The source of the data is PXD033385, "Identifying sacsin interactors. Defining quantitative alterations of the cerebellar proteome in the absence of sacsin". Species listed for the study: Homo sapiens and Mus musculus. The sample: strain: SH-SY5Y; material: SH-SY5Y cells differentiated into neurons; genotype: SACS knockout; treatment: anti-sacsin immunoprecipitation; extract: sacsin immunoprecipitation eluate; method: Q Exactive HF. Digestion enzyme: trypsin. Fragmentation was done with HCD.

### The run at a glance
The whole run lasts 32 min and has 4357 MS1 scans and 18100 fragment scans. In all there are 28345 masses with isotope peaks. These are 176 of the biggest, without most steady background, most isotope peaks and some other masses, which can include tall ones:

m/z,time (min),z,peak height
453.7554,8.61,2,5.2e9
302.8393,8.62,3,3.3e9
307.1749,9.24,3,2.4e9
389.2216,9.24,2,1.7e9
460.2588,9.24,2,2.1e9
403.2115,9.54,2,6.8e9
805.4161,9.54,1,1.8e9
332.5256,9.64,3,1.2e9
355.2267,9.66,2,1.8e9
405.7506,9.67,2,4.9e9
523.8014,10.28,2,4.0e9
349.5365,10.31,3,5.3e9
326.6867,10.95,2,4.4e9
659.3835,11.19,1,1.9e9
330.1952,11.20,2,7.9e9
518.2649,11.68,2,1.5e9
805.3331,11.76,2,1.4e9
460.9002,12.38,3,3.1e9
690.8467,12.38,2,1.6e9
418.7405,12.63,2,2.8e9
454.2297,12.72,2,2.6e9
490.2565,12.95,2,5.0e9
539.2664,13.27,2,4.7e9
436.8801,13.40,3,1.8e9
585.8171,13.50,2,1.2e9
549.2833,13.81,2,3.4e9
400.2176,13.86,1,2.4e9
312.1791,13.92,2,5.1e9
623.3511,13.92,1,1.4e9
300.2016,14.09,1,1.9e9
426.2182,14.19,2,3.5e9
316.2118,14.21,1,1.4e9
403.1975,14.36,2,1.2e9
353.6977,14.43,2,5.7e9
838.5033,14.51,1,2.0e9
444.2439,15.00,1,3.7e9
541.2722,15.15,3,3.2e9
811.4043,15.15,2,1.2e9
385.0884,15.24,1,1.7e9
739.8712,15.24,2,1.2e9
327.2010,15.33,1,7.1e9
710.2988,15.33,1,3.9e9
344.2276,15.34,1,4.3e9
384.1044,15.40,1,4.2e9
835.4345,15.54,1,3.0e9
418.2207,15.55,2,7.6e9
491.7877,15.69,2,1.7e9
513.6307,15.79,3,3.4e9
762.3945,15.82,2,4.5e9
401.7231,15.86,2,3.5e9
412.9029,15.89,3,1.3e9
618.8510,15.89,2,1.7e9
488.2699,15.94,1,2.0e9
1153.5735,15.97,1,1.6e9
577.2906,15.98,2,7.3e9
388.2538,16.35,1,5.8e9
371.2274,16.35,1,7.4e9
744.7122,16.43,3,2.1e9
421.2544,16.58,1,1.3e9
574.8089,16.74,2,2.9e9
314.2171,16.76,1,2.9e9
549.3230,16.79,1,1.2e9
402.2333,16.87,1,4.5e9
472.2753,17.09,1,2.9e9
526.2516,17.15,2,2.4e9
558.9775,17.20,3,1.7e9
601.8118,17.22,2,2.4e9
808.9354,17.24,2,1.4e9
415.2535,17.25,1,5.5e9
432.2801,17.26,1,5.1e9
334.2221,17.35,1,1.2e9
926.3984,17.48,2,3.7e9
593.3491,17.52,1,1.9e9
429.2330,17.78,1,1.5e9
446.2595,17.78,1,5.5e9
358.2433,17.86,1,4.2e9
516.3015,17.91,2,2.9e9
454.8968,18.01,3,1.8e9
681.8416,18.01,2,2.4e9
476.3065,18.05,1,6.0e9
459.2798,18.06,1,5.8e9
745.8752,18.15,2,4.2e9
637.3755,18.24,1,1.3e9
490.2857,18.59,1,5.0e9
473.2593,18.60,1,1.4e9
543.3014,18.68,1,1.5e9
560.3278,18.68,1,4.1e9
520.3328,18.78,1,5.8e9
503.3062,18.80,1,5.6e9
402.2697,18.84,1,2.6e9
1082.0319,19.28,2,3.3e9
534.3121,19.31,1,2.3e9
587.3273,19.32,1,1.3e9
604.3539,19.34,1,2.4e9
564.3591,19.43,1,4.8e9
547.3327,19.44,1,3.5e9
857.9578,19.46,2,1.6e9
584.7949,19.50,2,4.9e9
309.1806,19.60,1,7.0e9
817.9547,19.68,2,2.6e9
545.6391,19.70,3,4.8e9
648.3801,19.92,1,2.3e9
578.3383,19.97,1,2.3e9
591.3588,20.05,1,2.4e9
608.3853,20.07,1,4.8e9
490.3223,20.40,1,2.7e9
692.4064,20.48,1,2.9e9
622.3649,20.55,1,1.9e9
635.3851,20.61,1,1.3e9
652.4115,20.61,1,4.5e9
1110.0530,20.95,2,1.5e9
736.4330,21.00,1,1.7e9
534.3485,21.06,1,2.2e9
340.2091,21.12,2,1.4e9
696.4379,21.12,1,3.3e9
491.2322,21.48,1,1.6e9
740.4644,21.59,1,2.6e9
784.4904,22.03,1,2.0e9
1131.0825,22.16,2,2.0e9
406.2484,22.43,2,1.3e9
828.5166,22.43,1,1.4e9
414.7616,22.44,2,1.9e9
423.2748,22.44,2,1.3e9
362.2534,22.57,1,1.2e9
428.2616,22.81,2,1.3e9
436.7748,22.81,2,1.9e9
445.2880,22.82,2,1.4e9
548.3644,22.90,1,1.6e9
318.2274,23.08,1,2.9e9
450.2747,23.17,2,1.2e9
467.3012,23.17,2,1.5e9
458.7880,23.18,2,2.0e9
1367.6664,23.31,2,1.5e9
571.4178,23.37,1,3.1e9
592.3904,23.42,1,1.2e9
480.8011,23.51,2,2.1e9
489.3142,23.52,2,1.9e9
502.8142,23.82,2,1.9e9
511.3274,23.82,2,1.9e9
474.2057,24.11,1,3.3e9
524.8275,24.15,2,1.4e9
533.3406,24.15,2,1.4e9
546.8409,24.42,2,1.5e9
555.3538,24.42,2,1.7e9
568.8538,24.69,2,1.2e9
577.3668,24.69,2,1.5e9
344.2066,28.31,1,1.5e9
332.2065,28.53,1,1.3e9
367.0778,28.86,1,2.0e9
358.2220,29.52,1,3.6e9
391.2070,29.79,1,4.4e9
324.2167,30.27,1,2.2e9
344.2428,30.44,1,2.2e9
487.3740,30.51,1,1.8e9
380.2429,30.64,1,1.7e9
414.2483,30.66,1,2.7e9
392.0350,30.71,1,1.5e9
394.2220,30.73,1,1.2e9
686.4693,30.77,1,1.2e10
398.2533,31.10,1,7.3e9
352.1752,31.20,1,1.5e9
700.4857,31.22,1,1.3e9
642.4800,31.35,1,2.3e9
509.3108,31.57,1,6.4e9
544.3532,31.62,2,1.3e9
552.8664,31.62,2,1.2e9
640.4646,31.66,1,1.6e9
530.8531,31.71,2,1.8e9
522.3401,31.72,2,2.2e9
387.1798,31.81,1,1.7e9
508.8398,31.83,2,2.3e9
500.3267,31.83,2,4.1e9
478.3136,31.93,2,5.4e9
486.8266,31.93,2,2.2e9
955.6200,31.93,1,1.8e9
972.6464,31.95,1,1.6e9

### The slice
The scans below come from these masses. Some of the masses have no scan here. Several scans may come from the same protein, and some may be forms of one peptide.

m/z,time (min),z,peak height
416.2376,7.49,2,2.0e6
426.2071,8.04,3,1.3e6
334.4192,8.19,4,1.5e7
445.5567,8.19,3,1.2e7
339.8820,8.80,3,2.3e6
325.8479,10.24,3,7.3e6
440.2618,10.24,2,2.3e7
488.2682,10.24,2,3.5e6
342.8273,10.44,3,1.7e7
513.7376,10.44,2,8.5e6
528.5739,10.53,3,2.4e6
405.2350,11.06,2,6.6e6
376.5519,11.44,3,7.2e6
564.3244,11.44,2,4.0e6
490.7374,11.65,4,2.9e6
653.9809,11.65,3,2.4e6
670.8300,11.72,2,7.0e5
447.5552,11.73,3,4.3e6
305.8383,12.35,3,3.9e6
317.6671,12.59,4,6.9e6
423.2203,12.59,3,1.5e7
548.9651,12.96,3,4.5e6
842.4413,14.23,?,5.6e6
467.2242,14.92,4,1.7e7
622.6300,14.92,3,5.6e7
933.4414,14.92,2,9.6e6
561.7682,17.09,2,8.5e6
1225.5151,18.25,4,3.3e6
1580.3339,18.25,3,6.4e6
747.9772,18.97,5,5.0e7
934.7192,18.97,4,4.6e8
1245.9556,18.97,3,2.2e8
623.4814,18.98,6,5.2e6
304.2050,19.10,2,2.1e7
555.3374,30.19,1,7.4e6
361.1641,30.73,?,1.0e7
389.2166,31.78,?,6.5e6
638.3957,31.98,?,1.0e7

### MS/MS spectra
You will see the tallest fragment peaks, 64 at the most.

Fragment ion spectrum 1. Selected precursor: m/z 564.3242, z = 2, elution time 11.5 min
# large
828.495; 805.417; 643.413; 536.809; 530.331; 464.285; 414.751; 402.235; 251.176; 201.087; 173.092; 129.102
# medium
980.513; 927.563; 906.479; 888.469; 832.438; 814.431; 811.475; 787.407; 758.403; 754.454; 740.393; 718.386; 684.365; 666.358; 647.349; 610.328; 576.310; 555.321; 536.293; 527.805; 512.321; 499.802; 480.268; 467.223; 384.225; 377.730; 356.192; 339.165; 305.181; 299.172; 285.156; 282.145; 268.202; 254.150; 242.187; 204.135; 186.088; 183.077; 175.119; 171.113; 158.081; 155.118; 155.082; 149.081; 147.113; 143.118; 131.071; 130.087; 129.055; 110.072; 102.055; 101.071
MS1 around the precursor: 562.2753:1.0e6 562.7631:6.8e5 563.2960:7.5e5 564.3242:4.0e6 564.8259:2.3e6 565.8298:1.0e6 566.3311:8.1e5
Candidate: EAVGQLKPTGK [almost certain, 99%]
Assigned peaks: 101.071 -> imm. Q | 102.055 -> a1 | 129.102 -> y1-H2O | 130.087 -> y1-NH3 | 143.118 -> AV-CO internal | 147.113 -> y1 | 171.113 -> AV internal | 173.092 -> a2 | 183.077 -> b2-H2O | 186.088 -> GQ internal | 201.087 -> b2 | 204.135 -> y2 | 242.187 -> LK internal | 282.145 -> b3-H2O | 285.156 -> VGQ internal | 299.172 -> GQL internal | 305.181 -> y3 | 339.165 -> b4-H2O | 356.192 -> AVGQ internal | 377.730 -> y7-NH3^2+ | 384.225 -> y4-H2O | 402.235 -> y4 | 414.751 -> y8^2+ | 464.285 -> y9^2+ | 467.223 -> b5-H2O | 499.802 -> y10^2+ | 512.321 -> y5-H2O | 530.331 -> y5 | 555.321 -> prec-H2O^2+ | 643.413 -> y6 | 811.475 -> y8-NH3 | 828.495 -> y8 | 927.563 -> y9

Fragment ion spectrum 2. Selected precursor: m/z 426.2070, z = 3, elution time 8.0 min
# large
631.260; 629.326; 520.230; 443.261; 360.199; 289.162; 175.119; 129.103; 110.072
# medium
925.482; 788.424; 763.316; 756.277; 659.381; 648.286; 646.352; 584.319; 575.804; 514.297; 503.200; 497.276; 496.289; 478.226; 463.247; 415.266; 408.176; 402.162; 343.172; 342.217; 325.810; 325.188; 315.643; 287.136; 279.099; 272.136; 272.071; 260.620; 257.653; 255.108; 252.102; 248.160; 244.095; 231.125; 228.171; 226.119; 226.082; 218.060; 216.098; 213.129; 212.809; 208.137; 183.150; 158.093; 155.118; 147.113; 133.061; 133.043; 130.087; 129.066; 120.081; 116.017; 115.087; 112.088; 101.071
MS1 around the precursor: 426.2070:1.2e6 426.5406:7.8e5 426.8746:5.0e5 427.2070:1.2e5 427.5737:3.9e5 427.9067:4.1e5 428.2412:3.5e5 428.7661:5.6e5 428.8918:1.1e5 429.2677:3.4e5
Candidate: KVNTADQC(cam)ANR [almost certain, 99%]
Assigned peaks: 101.071 -> imm. Q | 112.088 -> imm. R-NH3 | 133.043 -> imm. C(cam) | 158.093 -> y1-NH3 | 175.119 -> y1 | 213.129 -> b4-H2O^2+ | 216.098 -> NT internal | 228.171 -> b2 | 244.095 -> DQ internal | 252.102 -> y4-NH3^2+ | 257.653 -> b5^2+ | 260.620 -> y4^2+ | 272.136 -> y2-NH3 | 287.136 -> NTA internal | 289.162 -> y2 | 325.188 -> b3-NH3 | 342.217 -> b3 | 343.172 -> y3-NH3 | 360.199 -> y3 | 402.162 -> NTAD internal | 415.266 -> a4 | 443.261 -> b4 | 496.289 -> b5-H2O | 497.276 -> b5-NH3 | 503.200 -> y4-NH3 | 514.297 -> b5 | 520.230 -> y4 | 629.326 -> b6 | 631.260 -> y5-NH3 | 648.286 -> y5 | 763.316 -> y6

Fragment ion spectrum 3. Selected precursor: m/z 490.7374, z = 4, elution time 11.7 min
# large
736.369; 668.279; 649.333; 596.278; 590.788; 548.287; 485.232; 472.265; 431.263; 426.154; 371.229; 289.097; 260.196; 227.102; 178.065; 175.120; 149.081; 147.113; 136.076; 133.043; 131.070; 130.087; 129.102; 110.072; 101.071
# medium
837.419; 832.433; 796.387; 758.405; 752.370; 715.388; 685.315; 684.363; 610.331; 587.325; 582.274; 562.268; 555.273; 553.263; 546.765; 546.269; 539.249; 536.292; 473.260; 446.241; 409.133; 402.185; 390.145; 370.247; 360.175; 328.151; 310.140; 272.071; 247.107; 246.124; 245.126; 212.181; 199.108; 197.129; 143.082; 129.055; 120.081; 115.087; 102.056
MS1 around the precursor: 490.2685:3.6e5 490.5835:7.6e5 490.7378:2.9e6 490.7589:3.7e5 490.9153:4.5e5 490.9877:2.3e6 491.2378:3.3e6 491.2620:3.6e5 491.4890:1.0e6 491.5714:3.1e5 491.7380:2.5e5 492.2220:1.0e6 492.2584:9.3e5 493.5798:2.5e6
Candidate: C(cam)QHLEKPETTSTC(cam)QLK [almost certain, 99%]
Assigned peaks: 101.071 -> imm. Q | 102.056 -> imm. E | 110.072 -> imm. H | 129.102 -> y1-H2O | 130.087 -> y1-NH3 | 133.043 -> a1 | 147.113 -> y1 | 260.196 -> y2 | 272.071 -> b2-NH3 | 289.097 -> b2 | 310.140 -> PET-H2O internal | 328.151 -> PET internal | 360.175 -> y6-NH3^2+ | 370.247 -> y3-H2O | 371.229 -> y3-NH3 | 390.145 -> TC(cam)Q internal | 409.133 -> b3-NH3 | 426.154 -> b3 | 539.249 -> b4 | 548.287 -> y4 | 553.263 -> b9-H2O^2+ | 562.268 -> b9^2+ | 649.333 -> y5 | 668.279 -> b5 | 736.369 -> y6 | 796.387 -> b6 | 837.419 -> y7

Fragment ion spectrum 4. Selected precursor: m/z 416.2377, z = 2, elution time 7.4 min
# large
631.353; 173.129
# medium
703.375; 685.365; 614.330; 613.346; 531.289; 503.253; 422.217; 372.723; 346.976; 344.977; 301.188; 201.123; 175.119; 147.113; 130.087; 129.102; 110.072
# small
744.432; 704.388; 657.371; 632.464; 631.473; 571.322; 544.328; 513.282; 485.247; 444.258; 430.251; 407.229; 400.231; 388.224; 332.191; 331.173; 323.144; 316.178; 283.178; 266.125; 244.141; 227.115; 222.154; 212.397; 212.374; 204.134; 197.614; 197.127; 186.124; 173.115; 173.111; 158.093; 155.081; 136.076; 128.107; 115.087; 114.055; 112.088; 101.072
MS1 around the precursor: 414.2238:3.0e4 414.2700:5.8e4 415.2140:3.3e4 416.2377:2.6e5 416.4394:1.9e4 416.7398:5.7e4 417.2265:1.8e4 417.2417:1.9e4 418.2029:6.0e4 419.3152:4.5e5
Candidate: SISRSPGK [almost certain, 99%]
Assigned peaks: 112.088 -> imm. R-NH3 | 129.102 -> y1-H2O | 130.087 -> y1-NH3 | 147.113 -> y1 | 155.081 -> PG internal | 173.129 -> a2 | 186.124 -> y2-H2O | 201.123 -> b2 | 204.134 -> y2 | 244.141 -> SR internal | 283.178 -> y3-H2O | 301.188 -> y3 | 316.178 -> y6^2+ | 331.173 -> SRS internal | 372.723 -> y7^2+ | 388.224 -> y4 | 407.229 -> prec-H2O^2+ | 444.258 -> b4 | 513.282 -> b5-H2O | 531.289 -> b5 | 613.346 -> y6-H2O | 614.330 -> y6-NH3 | 631.353 -> y6 | 657.371 -> a7 | 685.365 -> b7 | 744.432 -> y7

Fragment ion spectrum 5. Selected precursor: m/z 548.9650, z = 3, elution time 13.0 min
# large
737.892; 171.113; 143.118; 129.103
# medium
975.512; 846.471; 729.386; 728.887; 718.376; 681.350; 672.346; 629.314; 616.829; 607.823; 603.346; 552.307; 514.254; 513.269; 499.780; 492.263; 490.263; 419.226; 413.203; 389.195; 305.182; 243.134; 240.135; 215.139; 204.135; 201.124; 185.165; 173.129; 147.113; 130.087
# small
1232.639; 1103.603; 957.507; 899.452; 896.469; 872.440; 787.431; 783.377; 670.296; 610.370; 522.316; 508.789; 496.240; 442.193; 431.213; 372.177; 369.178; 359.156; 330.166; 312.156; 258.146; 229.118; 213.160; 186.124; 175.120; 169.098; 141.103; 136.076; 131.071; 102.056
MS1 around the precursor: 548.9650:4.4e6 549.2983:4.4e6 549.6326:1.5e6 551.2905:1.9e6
Candidate: AVLEEKEKDLANTGK [almost certain, 99%]
Assigned peaks: 102.056 -> imm. E | 129.103 -> y1-H2O | 130.087 -> y1-NH3 | 143.118 -> a2 | 147.113 -> y1 | 171.113 -> b2 | 185.165 -> VL-CO internal | 186.124 -> y2-H2O | 201.124 -> DL-CO internal | 204.135 -> y2 | 213.160 -> VL internal | 215.139 -> LE-CO internal | 229.118 -> DL internal | 240.135 -> EK-H2O internal | 243.134 -> LE internal | 258.146 -> EK internal | 305.182 -> y3 | 372.177 -> LEE internal | 419.226 -> y4 | 490.263 -> y5 | 492.263 -> y13^3+ | 552.307 -> y10^2+ | 603.346 -> y6 | 607.823 -> y11-H2O^2+ | 616.829 -> y11^2+ | 672.346 -> y12-H2O^2+ | 681.350 -> y12^2+ | 718.376 -> y7 | 728.887 -> y13-H2O^2+ | 729.386 -> y13-H2O^2+ isotope | 737.892 -> y13^2+ | 787.431 -> y14^2+ | 846.471 -> y8 | 957.507 -> y9-H2O | 975.512 -> y9 | 1103.603 -> y10 | 1232.639 -> y11

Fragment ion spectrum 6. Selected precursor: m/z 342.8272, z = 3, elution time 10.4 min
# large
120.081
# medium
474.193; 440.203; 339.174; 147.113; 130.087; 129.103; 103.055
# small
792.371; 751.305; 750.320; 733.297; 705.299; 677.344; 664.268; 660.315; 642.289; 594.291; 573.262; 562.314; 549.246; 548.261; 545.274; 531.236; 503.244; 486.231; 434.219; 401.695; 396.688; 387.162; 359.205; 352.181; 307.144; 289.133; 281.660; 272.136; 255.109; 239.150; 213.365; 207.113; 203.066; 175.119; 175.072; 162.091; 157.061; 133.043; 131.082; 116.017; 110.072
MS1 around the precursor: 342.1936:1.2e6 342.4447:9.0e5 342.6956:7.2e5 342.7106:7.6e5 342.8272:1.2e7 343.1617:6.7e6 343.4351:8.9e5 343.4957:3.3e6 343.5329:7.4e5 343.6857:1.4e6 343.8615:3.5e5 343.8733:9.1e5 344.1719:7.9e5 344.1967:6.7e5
Candidate: FSDDRVC(cam)K [almost certain, 99%]
Assigned peaks: 120.081 -> imm. F | 129.103 -> y1-H2O | 130.087 -> y1-NH3 | 133.043 -> imm. C(cam) | 147.113 -> y1 | 175.072 -> SD-CO internal | 203.066 -> SD internal | 207.113 -> a2 | 272.136 -> DR internal | 281.660 -> y4^2+ | 289.133 -> y2-H2O | 307.144 -> y2 | 339.174 -> y5^2+ | 387.162 -> DDR internal | 396.688 -> y6^2+ | 440.203 -> y7^2+ | 474.193 -> SDDR internal | 486.231 -> DDRV internal | 531.236 -> DRVC(cam) internal | 562.314 -> y4 | 660.315 -> y5-NH3 | 677.344 -> y5 | 792.371 -> y6

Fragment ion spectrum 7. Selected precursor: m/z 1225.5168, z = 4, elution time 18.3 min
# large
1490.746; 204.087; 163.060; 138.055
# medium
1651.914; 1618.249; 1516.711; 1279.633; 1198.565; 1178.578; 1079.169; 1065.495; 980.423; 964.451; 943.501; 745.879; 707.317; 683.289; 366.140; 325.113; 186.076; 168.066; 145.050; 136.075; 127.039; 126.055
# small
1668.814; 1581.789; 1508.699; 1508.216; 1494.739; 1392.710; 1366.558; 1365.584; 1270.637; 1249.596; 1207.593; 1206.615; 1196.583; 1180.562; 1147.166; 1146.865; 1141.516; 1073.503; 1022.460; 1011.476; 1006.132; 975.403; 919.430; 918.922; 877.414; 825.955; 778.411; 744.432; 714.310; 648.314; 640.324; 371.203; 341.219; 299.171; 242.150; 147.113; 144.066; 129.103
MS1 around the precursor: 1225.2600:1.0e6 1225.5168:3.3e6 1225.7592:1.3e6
Candidate: TPQNSADC(cam)TYNLSSTLTLTSTQYNSHK carrying about 1867 Da of N-glycan of unsettled composition [highly likely, 90%]
Assigned peaks: 129.103 -> y1-H2O | 136.075 -> imm. Y | 138.055 -> HexNAc fragment | 144.066 -> HexNAc fragment | 147.113 -> y1 | 168.066 -> HexNAc-2H2O | 186.076 -> HexNAc-H2O | 204.087 -> HexNAc | 299.171 -> a3 | 366.140 -> HexHexNAc | 371.203 -> y3 | 640.324 -> y11^2+ | 648.314 -> y5 | 714.310 -> b7 | 877.414 -> y7 | 964.451 -> y8 | 975.403 -> b9 | 1011.476 -> Y0^3+ | 1065.495 -> y9 | 1079.169 -> Y1^3+ | 1146.865 -> Y2^3+ | 1178.578 -> y10 | 1279.633 -> y11 | 1365.584 -> b12 | 1392.710 -> y12 | 1516.711 -> Y0^2+ | 1618.249 -> Y1^2+

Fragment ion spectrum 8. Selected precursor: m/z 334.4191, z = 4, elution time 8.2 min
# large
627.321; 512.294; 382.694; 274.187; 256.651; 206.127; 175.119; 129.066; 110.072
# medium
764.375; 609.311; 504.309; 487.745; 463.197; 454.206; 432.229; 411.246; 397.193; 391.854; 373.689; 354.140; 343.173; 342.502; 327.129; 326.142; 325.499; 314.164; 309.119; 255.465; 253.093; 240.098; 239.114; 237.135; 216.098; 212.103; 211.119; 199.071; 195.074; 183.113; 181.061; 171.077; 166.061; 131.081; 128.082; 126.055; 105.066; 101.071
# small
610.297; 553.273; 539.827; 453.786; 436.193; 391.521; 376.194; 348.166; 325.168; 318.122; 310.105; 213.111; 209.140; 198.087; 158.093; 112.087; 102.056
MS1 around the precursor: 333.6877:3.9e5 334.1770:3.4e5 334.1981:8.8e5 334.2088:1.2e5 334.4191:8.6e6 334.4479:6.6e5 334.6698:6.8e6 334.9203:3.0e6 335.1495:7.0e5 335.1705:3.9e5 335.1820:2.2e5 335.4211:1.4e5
Candidate: QQSQVHDTHVR [almost certain, 99%]
Assigned peaks: 101.071 -> a1 | 110.072 -> imm. H | 112.087 -> imm. R-NH3 | 158.093 -> y1-NH3 | 175.119 -> y1 | 198.087 -> QS-H2O internal | 206.127 -> y3^2+ | 209.140 -> VH-CO internal | 216.098 -> QS internal | 237.135 -> VH internal | 239.114 -> b2-H2O | 240.098 -> b2-NH3 | 253.093 -> HD internal | 255.465 -> y6^3+ | 256.651 -> y4^2+ | 274.187 -> y2 | 314.164 -> y5^2+ | 326.142 -> b3-H2O | 327.129 -> b3-NH3 | 354.140 -> HDT internal | 373.689 -> y6-H2O^2+ | 382.694 -> y6^2+ | 411.246 -> y3 | 432.229 -> y7^2+ | 454.206 -> b4-H2O | 487.745 -> y8-NH3^2+ | 512.294 -> y4 | 553.273 -> b5-H2O | 609.311 -> y5-H2O | 610.297 -> y5-NH3 | 627.321 -> y5 | 764.375 -> y6

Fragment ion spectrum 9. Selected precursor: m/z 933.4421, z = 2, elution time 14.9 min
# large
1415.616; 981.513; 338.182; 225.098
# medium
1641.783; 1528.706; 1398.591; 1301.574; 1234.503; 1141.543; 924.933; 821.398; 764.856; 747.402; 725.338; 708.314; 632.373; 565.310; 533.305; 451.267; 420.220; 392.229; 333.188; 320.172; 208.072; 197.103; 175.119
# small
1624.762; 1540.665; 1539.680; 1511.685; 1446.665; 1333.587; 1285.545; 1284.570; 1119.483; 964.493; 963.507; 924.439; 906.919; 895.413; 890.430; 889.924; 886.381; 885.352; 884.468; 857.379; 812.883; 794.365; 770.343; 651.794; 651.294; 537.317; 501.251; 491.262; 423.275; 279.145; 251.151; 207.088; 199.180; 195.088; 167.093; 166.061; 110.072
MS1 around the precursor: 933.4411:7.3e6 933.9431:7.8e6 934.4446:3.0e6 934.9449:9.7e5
Candidate: SHLLNC(cam)C(cam)PHDVLSGTR [almost certain, 99%]
Assigned peaks: 110.072 -> imm. H | 175.119 -> y1 | 197.103 -> a2 | 207.088 -> b2-H2O | 225.098 -> b2 | 251.151 -> HL internal | 320.172 -> b3-H2O | 333.188 -> y3 | 338.182 -> b3 | 420.220 -> y4 | 423.275 -> a4 | 451.267 -> b4 | 491.262 -> y9^2+ | 501.251 -> LLNC(cam) internal | 533.305 -> y5 | 537.317 -> a5 | 565.310 -> b5 | 632.373 -> y6 | 651.294 -> y11^2+ | 651.794 -> y11^2+ isotope | 708.314 -> y12^2+ | 725.338 -> b6 | 747.402 -> y7 | 764.856 -> y13^2+ | 812.883 -> y14-NH3^2+ | 821.398 -> y14^2+ | 884.468 -> y8 | 889.924 -> y15^2+ | 890.430 -> y15^2+ isotope | 924.439 -> prec-H2O^2+ | 924.933 -> prec-NH3^2+ | 963.507 -> y9-H2O | 964.493 -> y9-NH3 | 981.513 -> y9 | 1119.483 -> b9 | 1141.543 -> y10 | 1234.503 -> b10 | 1301.574 -> y11 | 1333.587 -> b11 | 1398.591 -> y12-NH3 | 1415.616 -> y12 | 1446.665 -> b12 | 1511.685 -> y13-NH3 | 1528.706 -> y13 | 1624.762 -> y14-NH3 | 1641.783 -> y14

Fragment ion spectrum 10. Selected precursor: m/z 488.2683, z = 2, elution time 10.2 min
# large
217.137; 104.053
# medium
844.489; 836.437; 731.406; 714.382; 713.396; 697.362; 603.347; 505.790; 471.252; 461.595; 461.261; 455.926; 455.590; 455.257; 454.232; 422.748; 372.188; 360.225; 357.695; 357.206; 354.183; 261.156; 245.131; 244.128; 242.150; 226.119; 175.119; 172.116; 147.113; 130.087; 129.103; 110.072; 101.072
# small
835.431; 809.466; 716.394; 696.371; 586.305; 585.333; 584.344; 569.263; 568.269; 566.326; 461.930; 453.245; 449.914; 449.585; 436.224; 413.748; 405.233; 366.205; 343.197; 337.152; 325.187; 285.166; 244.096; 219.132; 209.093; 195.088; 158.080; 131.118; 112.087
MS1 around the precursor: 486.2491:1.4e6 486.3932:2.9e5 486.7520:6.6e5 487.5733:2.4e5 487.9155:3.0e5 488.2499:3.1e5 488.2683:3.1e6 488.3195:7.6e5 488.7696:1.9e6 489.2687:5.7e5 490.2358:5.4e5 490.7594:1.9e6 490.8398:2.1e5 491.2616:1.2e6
Candidate: MLQDKVNK [almost certain, 99%]
Assigned peaks: 101.072 -> imm. Q | 104.053 -> imm. M | 129.103 -> y1-H2O | 130.087 -> y1-NH3 | 147.113 -> y1 | 217.137 -> a2 | 242.150 -> LQ internal | 244.128 -> y2-NH3 | 245.131 -> b2 | 261.156 -> y2 | 343.197 -> y3-NH3 | 357.695 -> y6-NH3^2+ | 360.225 -> y3 | 366.205 -> y6^2+ | 372.188 -> QDK internal | 413.748 -> y7-H2O^2+ | 422.748 -> y7^2+ | 585.333 -> y5-H2O | 603.347 -> y5 | 713.396 -> y6-H2O | 714.382 -> y6-NH3 | 731.406 -> y6 | 844.489 -> y7

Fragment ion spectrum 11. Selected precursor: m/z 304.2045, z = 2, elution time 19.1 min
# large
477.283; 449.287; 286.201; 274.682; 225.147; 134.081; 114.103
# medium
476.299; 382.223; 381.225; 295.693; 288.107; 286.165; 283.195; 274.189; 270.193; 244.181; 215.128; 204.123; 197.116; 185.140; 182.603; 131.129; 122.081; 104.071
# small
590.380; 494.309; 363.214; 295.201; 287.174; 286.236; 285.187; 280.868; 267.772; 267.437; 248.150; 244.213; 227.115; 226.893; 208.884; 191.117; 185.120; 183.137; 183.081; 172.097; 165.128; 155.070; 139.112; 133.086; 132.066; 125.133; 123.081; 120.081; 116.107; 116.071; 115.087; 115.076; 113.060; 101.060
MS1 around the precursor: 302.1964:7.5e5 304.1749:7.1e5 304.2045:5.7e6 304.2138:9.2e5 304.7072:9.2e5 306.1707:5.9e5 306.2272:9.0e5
Candidate: not identified

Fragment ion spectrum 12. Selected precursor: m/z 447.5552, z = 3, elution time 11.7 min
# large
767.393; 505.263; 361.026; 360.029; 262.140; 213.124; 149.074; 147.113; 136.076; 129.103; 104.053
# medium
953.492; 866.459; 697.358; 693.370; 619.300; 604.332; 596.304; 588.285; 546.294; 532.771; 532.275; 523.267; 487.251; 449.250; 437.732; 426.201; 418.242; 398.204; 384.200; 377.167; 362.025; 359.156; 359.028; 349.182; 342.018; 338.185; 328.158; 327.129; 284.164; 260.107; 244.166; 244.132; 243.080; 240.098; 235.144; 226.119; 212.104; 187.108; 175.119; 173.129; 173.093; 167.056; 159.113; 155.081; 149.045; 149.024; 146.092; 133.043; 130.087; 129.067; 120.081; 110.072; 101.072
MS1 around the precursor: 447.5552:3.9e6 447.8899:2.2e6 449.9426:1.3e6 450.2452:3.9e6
Candidate: MQQSVYVKDDK [almost certain, 99%]
Assigned peaks: 101.072 -> imm. Q | 104.053 -> imm. M | 129.103 -> y1-H2O | 130.087 -> y1-NH3 | 136.076 -> imm. Y | 147.113 -> y1 | 159.113 -> SV-CO internal | 187.108 -> SV internal | 243.080 -> b2-NH3 | 244.132 -> y2-H2O | 260.107 -> b2 | 262.140 -> y2 | 359.156 -> y3-H2O | 377.167 -> y3 | 384.200 -> y6^2+ | 487.251 -> y4-H2O | 505.263 -> y4 | 532.275 -> y9-H2O^2+ | 532.771 -> y9-NH3^2+ | 596.304 -> y10-H2O^2+ | 604.332 -> y5 | 767.393 -> y6 | 866.459 -> y7 | 953.492 -> y8

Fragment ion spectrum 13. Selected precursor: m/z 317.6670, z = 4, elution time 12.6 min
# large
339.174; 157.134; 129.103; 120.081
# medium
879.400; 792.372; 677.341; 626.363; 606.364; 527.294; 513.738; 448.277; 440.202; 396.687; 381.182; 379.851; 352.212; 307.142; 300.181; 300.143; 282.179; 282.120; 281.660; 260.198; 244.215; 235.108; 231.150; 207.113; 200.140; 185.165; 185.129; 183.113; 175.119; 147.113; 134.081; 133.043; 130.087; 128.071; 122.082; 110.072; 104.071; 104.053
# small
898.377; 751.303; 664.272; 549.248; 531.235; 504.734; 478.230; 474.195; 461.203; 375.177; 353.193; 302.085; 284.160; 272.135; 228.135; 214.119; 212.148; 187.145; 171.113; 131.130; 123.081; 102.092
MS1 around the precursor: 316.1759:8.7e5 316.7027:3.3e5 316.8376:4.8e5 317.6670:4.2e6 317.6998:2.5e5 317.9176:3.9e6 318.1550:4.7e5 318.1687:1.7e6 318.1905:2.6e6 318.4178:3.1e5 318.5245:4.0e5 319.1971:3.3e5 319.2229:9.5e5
Compared with scan 6, this peptide measures about 241.18 Da heavier. Shared peaks include scan 6's y1, y2, y4^2+, y5, y5^2+, y6, y6^2+ and y7^2+.
Candidate: IKFSDDRVC(cam)K [almost certain, 99%]
Assigned peaks: 120.081 -> imm. F | 129.103 -> y1-H2O | 130.087 -> y1-NH3 | 133.043 -> imm. C(cam) | 147.113 -> y1 | 281.660 -> y4^2+ | 307.142 -> y2 | 339.174 -> y5^2+ | 396.687 -> y6^2+ | 440.202 -> y7^2+ | 474.195 -> SDDR internal | 478.230 -> KFSD internal | 504.734 -> y8-H2O^2+ | 513.738 -> y8^2+ | 531.235 -> DRVC(cam) internal | 677.341 -> y5 | 792.372 -> y6 | 879.400 -> y7

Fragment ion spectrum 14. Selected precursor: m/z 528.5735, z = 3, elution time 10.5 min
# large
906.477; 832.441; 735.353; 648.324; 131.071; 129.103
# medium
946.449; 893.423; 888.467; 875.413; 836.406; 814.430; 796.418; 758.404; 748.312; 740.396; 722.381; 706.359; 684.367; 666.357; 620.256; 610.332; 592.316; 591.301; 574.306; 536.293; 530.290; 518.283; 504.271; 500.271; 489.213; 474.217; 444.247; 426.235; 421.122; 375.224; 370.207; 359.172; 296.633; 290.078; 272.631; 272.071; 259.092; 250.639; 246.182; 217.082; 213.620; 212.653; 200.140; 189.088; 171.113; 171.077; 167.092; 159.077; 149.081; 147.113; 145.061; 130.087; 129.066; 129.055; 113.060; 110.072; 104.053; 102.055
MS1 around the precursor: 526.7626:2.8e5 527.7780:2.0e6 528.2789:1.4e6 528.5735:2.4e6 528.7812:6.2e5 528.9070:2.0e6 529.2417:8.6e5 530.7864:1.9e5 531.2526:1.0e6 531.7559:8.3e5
Candidate: AKEC(cam)MAGTSGSEEVK [almost certain, 99%]
Assigned peaks: 102.055 -> imm. E | 104.053 -> imm. M | 129.103 -> y1-H2O | 130.087 -> y1-NH3 | 147.113 -> y1 | 200.140 -> b2 | 246.182 -> y2 | 359.172 -> y7-H2O^2+ | 375.224 -> y3 | 421.122 -> EC(cam)M internal | 474.217 -> y10-NH3^2+ | 489.213 -> b4 | 504.271 -> y4 | 591.301 -> y5 | 620.256 -> b5 | 648.324 -> y6 | 735.353 -> y7 | 748.312 -> b7 | 836.406 -> y8 | 875.413 -> y9-H2O | 893.423 -> y9 | 946.449 -> y10-H2O

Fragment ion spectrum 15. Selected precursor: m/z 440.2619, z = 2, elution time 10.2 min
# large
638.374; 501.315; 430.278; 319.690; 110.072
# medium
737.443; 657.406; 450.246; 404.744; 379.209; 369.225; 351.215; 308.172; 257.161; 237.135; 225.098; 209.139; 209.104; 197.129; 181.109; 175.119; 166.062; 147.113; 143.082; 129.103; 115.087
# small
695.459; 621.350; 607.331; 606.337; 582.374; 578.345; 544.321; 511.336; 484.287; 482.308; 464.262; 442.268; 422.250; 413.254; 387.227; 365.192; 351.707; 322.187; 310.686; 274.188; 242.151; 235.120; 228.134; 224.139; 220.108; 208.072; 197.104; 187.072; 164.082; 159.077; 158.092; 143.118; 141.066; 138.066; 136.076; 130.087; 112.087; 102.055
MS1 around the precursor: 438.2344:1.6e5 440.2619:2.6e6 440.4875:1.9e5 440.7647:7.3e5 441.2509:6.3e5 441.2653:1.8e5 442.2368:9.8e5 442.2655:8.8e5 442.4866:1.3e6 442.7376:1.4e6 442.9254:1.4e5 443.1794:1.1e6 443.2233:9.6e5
Candidate: AAVHAGVVR [almost certain, 99%]
Assigned peaks: 110.072 -> imm. H | 112.087 -> imm. R-NH3 | 115.087 -> a2 | 143.082 -> b2 | 158.092 -> y1-NH3 | 175.119 -> y1 | 181.109 -> HA-CO internal | 209.104 -> HA internal | 209.139 -> VH-CO internal | 224.139 -> b3-H2O | 228.134 -> AGV internal | 237.135 -> VH internal | 242.151 -> b3 | 257.161 -> y2-NH3 | 274.188 -> y2 | 308.172 -> AVH internal | 319.690 -> y6^2+ | 351.215 -> a4 | 365.192 -> VHAG internal | 369.225 -> y7^2+ | 379.209 -> b4 | 404.744 -> y8^2+ | 413.254 -> y4-NH3 | 422.250 -> a5 | 430.278 -> y4 | 450.246 -> b5 | 484.287 -> y5-NH3 | 501.315 -> y5 | 578.345 -> a7 | 606.337 -> b7 | 621.350 -> y6-NH3 | 638.374 -> y6 | 737.443 -> y7

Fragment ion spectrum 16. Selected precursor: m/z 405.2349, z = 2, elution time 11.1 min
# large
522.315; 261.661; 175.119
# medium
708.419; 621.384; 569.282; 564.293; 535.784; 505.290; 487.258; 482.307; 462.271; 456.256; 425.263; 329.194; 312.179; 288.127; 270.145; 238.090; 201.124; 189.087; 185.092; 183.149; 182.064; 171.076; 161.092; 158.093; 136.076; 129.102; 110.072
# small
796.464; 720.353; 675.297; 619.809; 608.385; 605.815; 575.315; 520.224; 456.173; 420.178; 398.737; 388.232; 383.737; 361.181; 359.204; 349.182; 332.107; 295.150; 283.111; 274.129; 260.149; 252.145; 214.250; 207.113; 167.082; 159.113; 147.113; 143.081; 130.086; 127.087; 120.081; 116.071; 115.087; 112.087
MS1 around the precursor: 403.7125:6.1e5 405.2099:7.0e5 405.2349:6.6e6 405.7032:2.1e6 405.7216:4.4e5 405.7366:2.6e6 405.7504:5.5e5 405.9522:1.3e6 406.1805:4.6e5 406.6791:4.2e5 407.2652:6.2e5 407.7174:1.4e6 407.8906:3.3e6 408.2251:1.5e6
Candidate: TSVPLHR [almost certain, 99%]
Assigned peaks: 110.072 -> imm. H | 112.087 -> imm. R-NH3 | 158.093 -> y1-NH3 | 161.092 -> a2 | 171.076 -> b2-H2O | 175.119 -> y1 | 189.087 -> b2 | 261.661 -> y4^2+ | 270.145 -> b3-H2O | 295.150 -> y2-NH3 | 312.179 -> y2 | 425.263 -> y3 | 505.290 -> y4-NH3 | 522.315 -> y4 | 621.384 -> y5 | 708.419 -> y6

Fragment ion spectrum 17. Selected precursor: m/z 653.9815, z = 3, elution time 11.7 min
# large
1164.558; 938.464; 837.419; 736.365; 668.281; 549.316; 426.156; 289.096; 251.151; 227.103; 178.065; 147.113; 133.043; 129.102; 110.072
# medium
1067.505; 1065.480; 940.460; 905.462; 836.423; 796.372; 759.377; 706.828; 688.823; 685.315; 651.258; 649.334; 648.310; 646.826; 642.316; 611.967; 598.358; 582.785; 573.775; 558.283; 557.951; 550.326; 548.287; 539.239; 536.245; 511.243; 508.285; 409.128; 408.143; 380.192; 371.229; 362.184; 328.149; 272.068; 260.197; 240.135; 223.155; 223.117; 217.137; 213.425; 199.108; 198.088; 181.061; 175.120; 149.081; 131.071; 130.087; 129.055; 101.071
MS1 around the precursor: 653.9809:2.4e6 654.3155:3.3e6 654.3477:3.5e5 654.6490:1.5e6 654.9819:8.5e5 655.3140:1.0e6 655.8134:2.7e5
The same neutral mass as scan 3, at another charge and at about the same time. Recurring here: scan 3's b5, b6, y1, y2, y4, y5, y6 and y7.
Candidate: C(cam)QHLEKPETTSTC(cam)QLK [almost certain, 99%]
Assigned peaks: 101.071 -> imm. Q | 110.072 -> imm. H | 129.102 -> y1-H2O | 130.087 -> y1-NH3 | 133.043 -> a1 | 147.113 -> y1 | 199.108 -> PE-CO internal | 223.155 -> HL-CO internal | 227.103 -> PE internal | 251.151 -> HL internal | 260.197 -> y2 | 272.068 -> b2-NH3 | 289.096 -> b2 | 328.149 -> PET internal | 362.184 -> HLE-H2O internal | 371.229 -> y3-NH3 | 380.192 -> HLE internal | 408.143 -> b3-H2O | 409.128 -> b3-NH3 | 426.156 -> b3 | 508.285 -> HLEK internal | 511.243 -> a4 | 539.239 -> b4 | 548.287 -> y4 | 557.951 -> y14^3+ | 558.283 -> y14^3+ isotope | 573.775 -> y10-H2O^2+ | 582.785 -> y10^2+ | 646.826 -> y11^2+ | 648.310 -> prec-NH3^3+ | 649.334 -> y5 | 651.258 -> b5-NH3 | 668.281 -> b5 | 706.828 -> b12^2+ | 736.365 -> y6 | 759.377 -> y13-NH3^2+ | 796.372 -> b6 | 836.423 -> y14^2+ | 837.419 -> y7 | 938.464 -> y8 | 1067.505 -> y9 | 1164.558 -> y10

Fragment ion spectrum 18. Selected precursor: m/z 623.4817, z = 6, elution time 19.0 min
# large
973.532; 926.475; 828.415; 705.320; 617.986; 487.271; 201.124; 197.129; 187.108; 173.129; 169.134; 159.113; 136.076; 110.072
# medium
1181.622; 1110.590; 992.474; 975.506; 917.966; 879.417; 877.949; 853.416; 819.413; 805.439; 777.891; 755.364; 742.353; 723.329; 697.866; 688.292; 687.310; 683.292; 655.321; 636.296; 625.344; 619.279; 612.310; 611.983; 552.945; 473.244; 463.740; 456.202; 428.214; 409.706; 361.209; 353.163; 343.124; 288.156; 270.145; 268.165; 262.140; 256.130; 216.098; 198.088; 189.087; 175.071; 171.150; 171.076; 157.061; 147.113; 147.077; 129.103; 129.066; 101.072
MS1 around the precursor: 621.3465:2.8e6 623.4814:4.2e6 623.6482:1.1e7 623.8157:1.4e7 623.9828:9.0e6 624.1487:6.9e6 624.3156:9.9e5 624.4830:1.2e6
Candidate: QSSGLYSLSSVVSVTSSSQPVTC(cam)NVAHPATNTKVDK [highly likely, 90%]
Assigned peaks: 101.072 -> a1 | 110.072 -> imm. H | 129.103 -> y1-H2O | 136.076 -> imm. Y | 147.077 -> SS-CO internal | 147.113 -> y1 | 157.061 -> SS-H2O internal | 159.113 -> SV-CO internal | 169.134 -> PV-CO internal | 171.076 -> TS-H2O internal | 173.129 -> SL-CO internal | 175.071 -> SS internal | 187.108 -> SV internal | 189.087 -> TS internal | 197.129 -> PV internal | 198.088 -> b2-H2O | 201.124 -> SL internal | 216.098 -> b2 | 262.140 -> y2 | 270.145 -> PAT internal | 288.156 -> SLS internal | 343.124 -> b4-NH3 | 361.209 -> y3 | 487.271 -> y9^2+ | 617.986 -> y17^3+ | 619.279 -> b6-NH3 | 636.296 -> b6 | 705.320 -> b7-H2O | 723.329 -> b7 | 777.891 -> y14^2+ | 805.439 -> y7 | 819.413 -> y15-H2O^2+ | 828.415 -> y15^2+ | 877.949 -> y16^2+ | 917.966 -> y17-NH3^2+ | 926.475 -> y17^2+ | 973.532 -> y9 | 992.474 -> b10-H2O | 1110.590 -> y10 | 1181.622 -> y11

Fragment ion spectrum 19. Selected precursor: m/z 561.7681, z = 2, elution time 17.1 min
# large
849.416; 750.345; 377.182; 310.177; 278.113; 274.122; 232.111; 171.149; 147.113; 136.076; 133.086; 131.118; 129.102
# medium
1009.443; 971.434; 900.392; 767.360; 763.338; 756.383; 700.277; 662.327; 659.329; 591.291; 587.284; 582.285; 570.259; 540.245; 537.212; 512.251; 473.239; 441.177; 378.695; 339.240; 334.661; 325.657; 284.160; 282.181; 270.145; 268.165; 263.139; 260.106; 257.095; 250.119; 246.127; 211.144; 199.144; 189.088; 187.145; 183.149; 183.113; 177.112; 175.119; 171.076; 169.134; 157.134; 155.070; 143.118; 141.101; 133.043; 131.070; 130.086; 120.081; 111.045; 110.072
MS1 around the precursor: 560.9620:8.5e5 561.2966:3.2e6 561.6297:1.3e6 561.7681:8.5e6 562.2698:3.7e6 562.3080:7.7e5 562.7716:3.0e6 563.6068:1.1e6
Candidate: LC(cam)VYNYYK [almost certain, 99%]
Assigned peaks: 129.102 -> y1-H2O | 130.086 -> y1-NH3 | 133.043 -> imm. C(cam) | 136.076 -> imm. Y | 147.113 -> y1 | 246.127 -> a2 | 274.122 -> b2 | 310.177 -> y2 | 377.182 -> VYN internal | 441.177 -> YNY internal | 473.239 -> y3 | 537.212 -> C(cam)VYN internal | 540.245 -> VYNY internal | 570.259 -> y4-NH3 | 587.284 -> y4 | 750.345 -> y5 | 849.416 -> y6 | 1009.443 -> y7

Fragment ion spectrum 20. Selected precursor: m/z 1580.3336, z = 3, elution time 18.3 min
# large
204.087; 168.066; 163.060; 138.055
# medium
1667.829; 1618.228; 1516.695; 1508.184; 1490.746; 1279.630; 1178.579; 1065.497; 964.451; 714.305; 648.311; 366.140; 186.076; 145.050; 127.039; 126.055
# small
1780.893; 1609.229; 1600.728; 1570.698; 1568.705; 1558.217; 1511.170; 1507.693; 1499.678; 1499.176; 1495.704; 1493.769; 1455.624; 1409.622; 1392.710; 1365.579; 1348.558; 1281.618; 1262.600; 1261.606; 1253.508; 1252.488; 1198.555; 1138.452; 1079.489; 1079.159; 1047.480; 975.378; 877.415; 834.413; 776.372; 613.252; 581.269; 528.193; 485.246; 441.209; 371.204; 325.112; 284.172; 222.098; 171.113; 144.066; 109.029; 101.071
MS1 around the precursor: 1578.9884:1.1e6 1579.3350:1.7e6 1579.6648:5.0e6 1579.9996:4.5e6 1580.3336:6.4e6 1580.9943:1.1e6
Candidate: TPQNSADC(cam)TYNLSSTLTLTSTQYNSHK carrying about 1705 Da of N-glycan of unsettled composition, taking the precursor as the M+2 isotope peak [highly likely, 90%]
Assigned peaks: 101.071 -> imm. Q | 138.055 -> HexNAc fragment | 144.066 -> HexNAc fragment | 168.066 -> HexNAc-2H2O | 171.113 -> a2 | 186.076 -> HexNAc-H2O | 204.087 -> HexNAc | 284.172 -> y2 | 366.140 -> HexHexNAc | 371.204 -> y3 | 441.209 -> b4 | 485.246 -> y4 | 528.193 -> Hex2HexNAc | 581.269 -> b6-H2O | 648.311 -> y5 | 714.305 -> b7 | 776.372 -> y6 | 834.413 -> y15^2+ | 877.415 -> y7 | 964.451 -> y8 | 975.378 -> b9 | 1047.480 -> y9-H2O | 1065.497 -> y9 | 1079.159 -> Y1^3+ | 1079.489 -> Y1^3+ isotope | 1138.452 -> b10 | 1178.579 -> y10 | 1252.488 -> b11 | 1261.606 -> y11-H2O | 1262.600 -> y11-NH3 | 1279.630 -> y11 | 1348.558 -> b12-NH3 | 1365.579 -> b12 | 1392.710 -> y12 | 1493.769 -> y13 | 1516.695 -> Y0^2+ | 1618.228 -> Y1^2+ | 1667.829 -> y15 | 1780.893 -> y16

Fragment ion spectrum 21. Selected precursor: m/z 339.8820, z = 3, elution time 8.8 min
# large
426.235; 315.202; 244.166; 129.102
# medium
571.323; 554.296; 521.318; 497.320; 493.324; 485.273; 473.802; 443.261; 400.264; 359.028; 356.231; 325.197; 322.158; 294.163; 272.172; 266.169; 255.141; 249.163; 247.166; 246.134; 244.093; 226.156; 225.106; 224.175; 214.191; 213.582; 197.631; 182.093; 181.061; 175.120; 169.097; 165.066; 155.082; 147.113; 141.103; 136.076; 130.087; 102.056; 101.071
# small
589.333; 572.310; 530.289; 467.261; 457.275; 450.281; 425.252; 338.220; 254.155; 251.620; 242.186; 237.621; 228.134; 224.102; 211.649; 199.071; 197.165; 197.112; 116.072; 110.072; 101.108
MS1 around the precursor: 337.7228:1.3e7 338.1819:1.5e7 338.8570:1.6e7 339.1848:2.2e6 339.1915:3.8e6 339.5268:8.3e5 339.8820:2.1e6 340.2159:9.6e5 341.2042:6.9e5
Candidate: APRPVPKPR [almost certain, 99%]
Assigned peaks: 101.108 -> imm. K | 141.103 -> a2 | 169.097 -> b2 | 175.120 -> y1 | 249.163 -> y4^2+ | 272.172 -> y2 | 325.197 -> b3 | 400.264 -> y3 | 473.802 -> y8^2+ | 493.324 -> a5 | 497.320 -> y4 | 521.318 -> b5

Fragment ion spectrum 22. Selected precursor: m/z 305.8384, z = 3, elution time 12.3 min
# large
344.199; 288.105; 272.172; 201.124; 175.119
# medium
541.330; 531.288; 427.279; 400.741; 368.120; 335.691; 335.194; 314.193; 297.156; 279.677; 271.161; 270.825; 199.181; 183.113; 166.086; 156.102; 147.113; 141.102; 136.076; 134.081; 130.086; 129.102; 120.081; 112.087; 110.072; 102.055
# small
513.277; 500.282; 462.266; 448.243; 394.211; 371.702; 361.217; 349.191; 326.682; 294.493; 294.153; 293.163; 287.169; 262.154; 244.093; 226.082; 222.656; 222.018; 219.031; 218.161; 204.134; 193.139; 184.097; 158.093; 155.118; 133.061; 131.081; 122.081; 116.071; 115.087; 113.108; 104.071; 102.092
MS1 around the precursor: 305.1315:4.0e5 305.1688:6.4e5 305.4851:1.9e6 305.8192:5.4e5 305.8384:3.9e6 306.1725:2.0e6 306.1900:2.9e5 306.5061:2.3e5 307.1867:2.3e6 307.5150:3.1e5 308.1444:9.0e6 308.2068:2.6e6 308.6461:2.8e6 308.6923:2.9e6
Candidate: DIENLRR [almost certain, 99%]
Assigned peaks: 102.055 -> imm. E | 112.087 -> imm. R-NH3 | 158.093 -> y1-NH3 | 175.119 -> y1 | 201.124 -> a2 | 222.656 -> y3^2+ | 226.082 -> EN-H2O internal | 244.093 -> EN internal | 271.161 -> y4-NH3^2+ | 279.677 -> y4^2+ | 314.193 -> y2-NH3 | 335.194 -> y5-H2O^2+ | 344.199 -> y5^2+ | 400.741 -> y6^2+ | 427.279 -> y3-NH3 | 513.277 -> ENLR internal

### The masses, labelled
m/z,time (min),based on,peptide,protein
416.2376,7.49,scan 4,SISRSPGK,-
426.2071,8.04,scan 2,KVNTADQC(cam)ANR,HGF
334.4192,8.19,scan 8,QQSQVHDTHVR,CRISPLD1
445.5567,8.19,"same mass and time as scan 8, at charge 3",QQSQVHDTHVR,CRISPLD1
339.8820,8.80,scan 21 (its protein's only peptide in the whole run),APRPVPKPR,MVB12A (rests on one peptide)
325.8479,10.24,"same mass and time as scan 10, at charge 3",MLQDKVNK,KTN1
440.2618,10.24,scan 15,AAVHAGVVR,CRISPLD1
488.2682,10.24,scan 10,MLQDKVNK,KTN1
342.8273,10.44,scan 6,FSDDRVC(cam)K,LUC7L2
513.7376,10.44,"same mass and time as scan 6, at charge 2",FSDDRVC(cam)K,LUC7L2
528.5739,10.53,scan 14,AKEC(cam)MAGTSGSEEVK,KTN1
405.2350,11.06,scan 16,TSVPLHR,THSD4
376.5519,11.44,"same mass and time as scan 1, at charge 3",EAVGQLKPTGK,NES
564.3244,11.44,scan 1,EAVGQLKPTGK,NES
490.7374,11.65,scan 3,C(cam)QHLEKPETTSTC(cam)QLK,THSD4
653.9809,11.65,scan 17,C(cam)QHLEKPETTSTC(cam)QLK,THSD4
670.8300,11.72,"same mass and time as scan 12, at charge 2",MQQSVYVKDDK,KTN1
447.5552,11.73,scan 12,MQQSVYVKDDK,KTN1
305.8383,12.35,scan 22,DIENLRR,KTN1
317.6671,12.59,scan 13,IKFSDDRVC(cam)K,LUC7L2
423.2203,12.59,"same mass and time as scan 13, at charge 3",IKFSDDRVC(cam)K,LUC7L2
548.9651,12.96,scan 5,AVLEEKEKDLANTGK,KTN1
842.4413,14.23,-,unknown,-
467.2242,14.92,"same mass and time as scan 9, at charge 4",SHLLNC(cam)C(cam)PHDVLSGTR,LUC7L2
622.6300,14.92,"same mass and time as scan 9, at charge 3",SHLLNC(cam)C(cam)PHDVLSGTR,LUC7L2
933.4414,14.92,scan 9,SHLLNC(cam)C(cam)PHDVLSGTR,LUC7L2
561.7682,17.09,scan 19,LC(cam)VYNYYK,THSD4
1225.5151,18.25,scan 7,"TPQNSADC(cam)TYNLSSTLTLTSTQYNSHK with an N-glycan of about 1867 Da, composition not settled",-
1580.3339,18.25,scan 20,"TPQNSADC(cam)TYNLSSTLTLTSTQYNSHK carrying about 1705 Da of N-glycan of unsettled composition, taking the precursor as the M+2 isotope peak",-
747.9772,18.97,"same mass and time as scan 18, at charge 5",QSSGLYSLSSVVSVTSSSQPVTC(cam)NVAHPATNTKVDK,-
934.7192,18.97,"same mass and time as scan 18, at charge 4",QSSGLYSLSSVVSVTSSSQPVTC(cam)NVAHPATNTKVDK,-
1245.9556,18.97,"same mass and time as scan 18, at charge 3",QSSGLYSLSSVVSVTSSSQPVTC(cam)NVAHPATNTKVDK,-
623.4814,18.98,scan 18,QSSGLYSLSSVVSVTSSSQPVTC(cam)NVAHPATNTKVDK,-
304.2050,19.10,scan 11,unknown,-
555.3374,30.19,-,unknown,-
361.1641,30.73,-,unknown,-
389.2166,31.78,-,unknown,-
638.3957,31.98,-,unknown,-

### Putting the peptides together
- Scans 3, 16, 17 and 19: 3 peptides of Thrombospondin type-1 domain-containing protein 4 (THSD4, Q6ZMP0). These scans cover residues 110-116, 719-734 and 990-997 of its 1018 residues.
- Scans 5, 10, 12, 14 and 22: 5 peptides of Kinectin (KTN1, Q86UP2). These scans cover residues 671-681, 881-895, 1049-1056, 1102-1116 and 1198-1204 of its 1357 residues.
- Scans 6, 9 and 13: 3 peptides of Putative RNA-binding protein Luc7-like 2 (LUC7L2, Q9Y383). These scans cover residues 28-53 of its 392 residues.
- Scans 8 and 15: 2 peptides of Cysteine-rich secretory protein LCCL domain-containing 1 (CRISPLD1, Q9H336). These scans cover residues 262-272 and 447-455 of its 500 residues.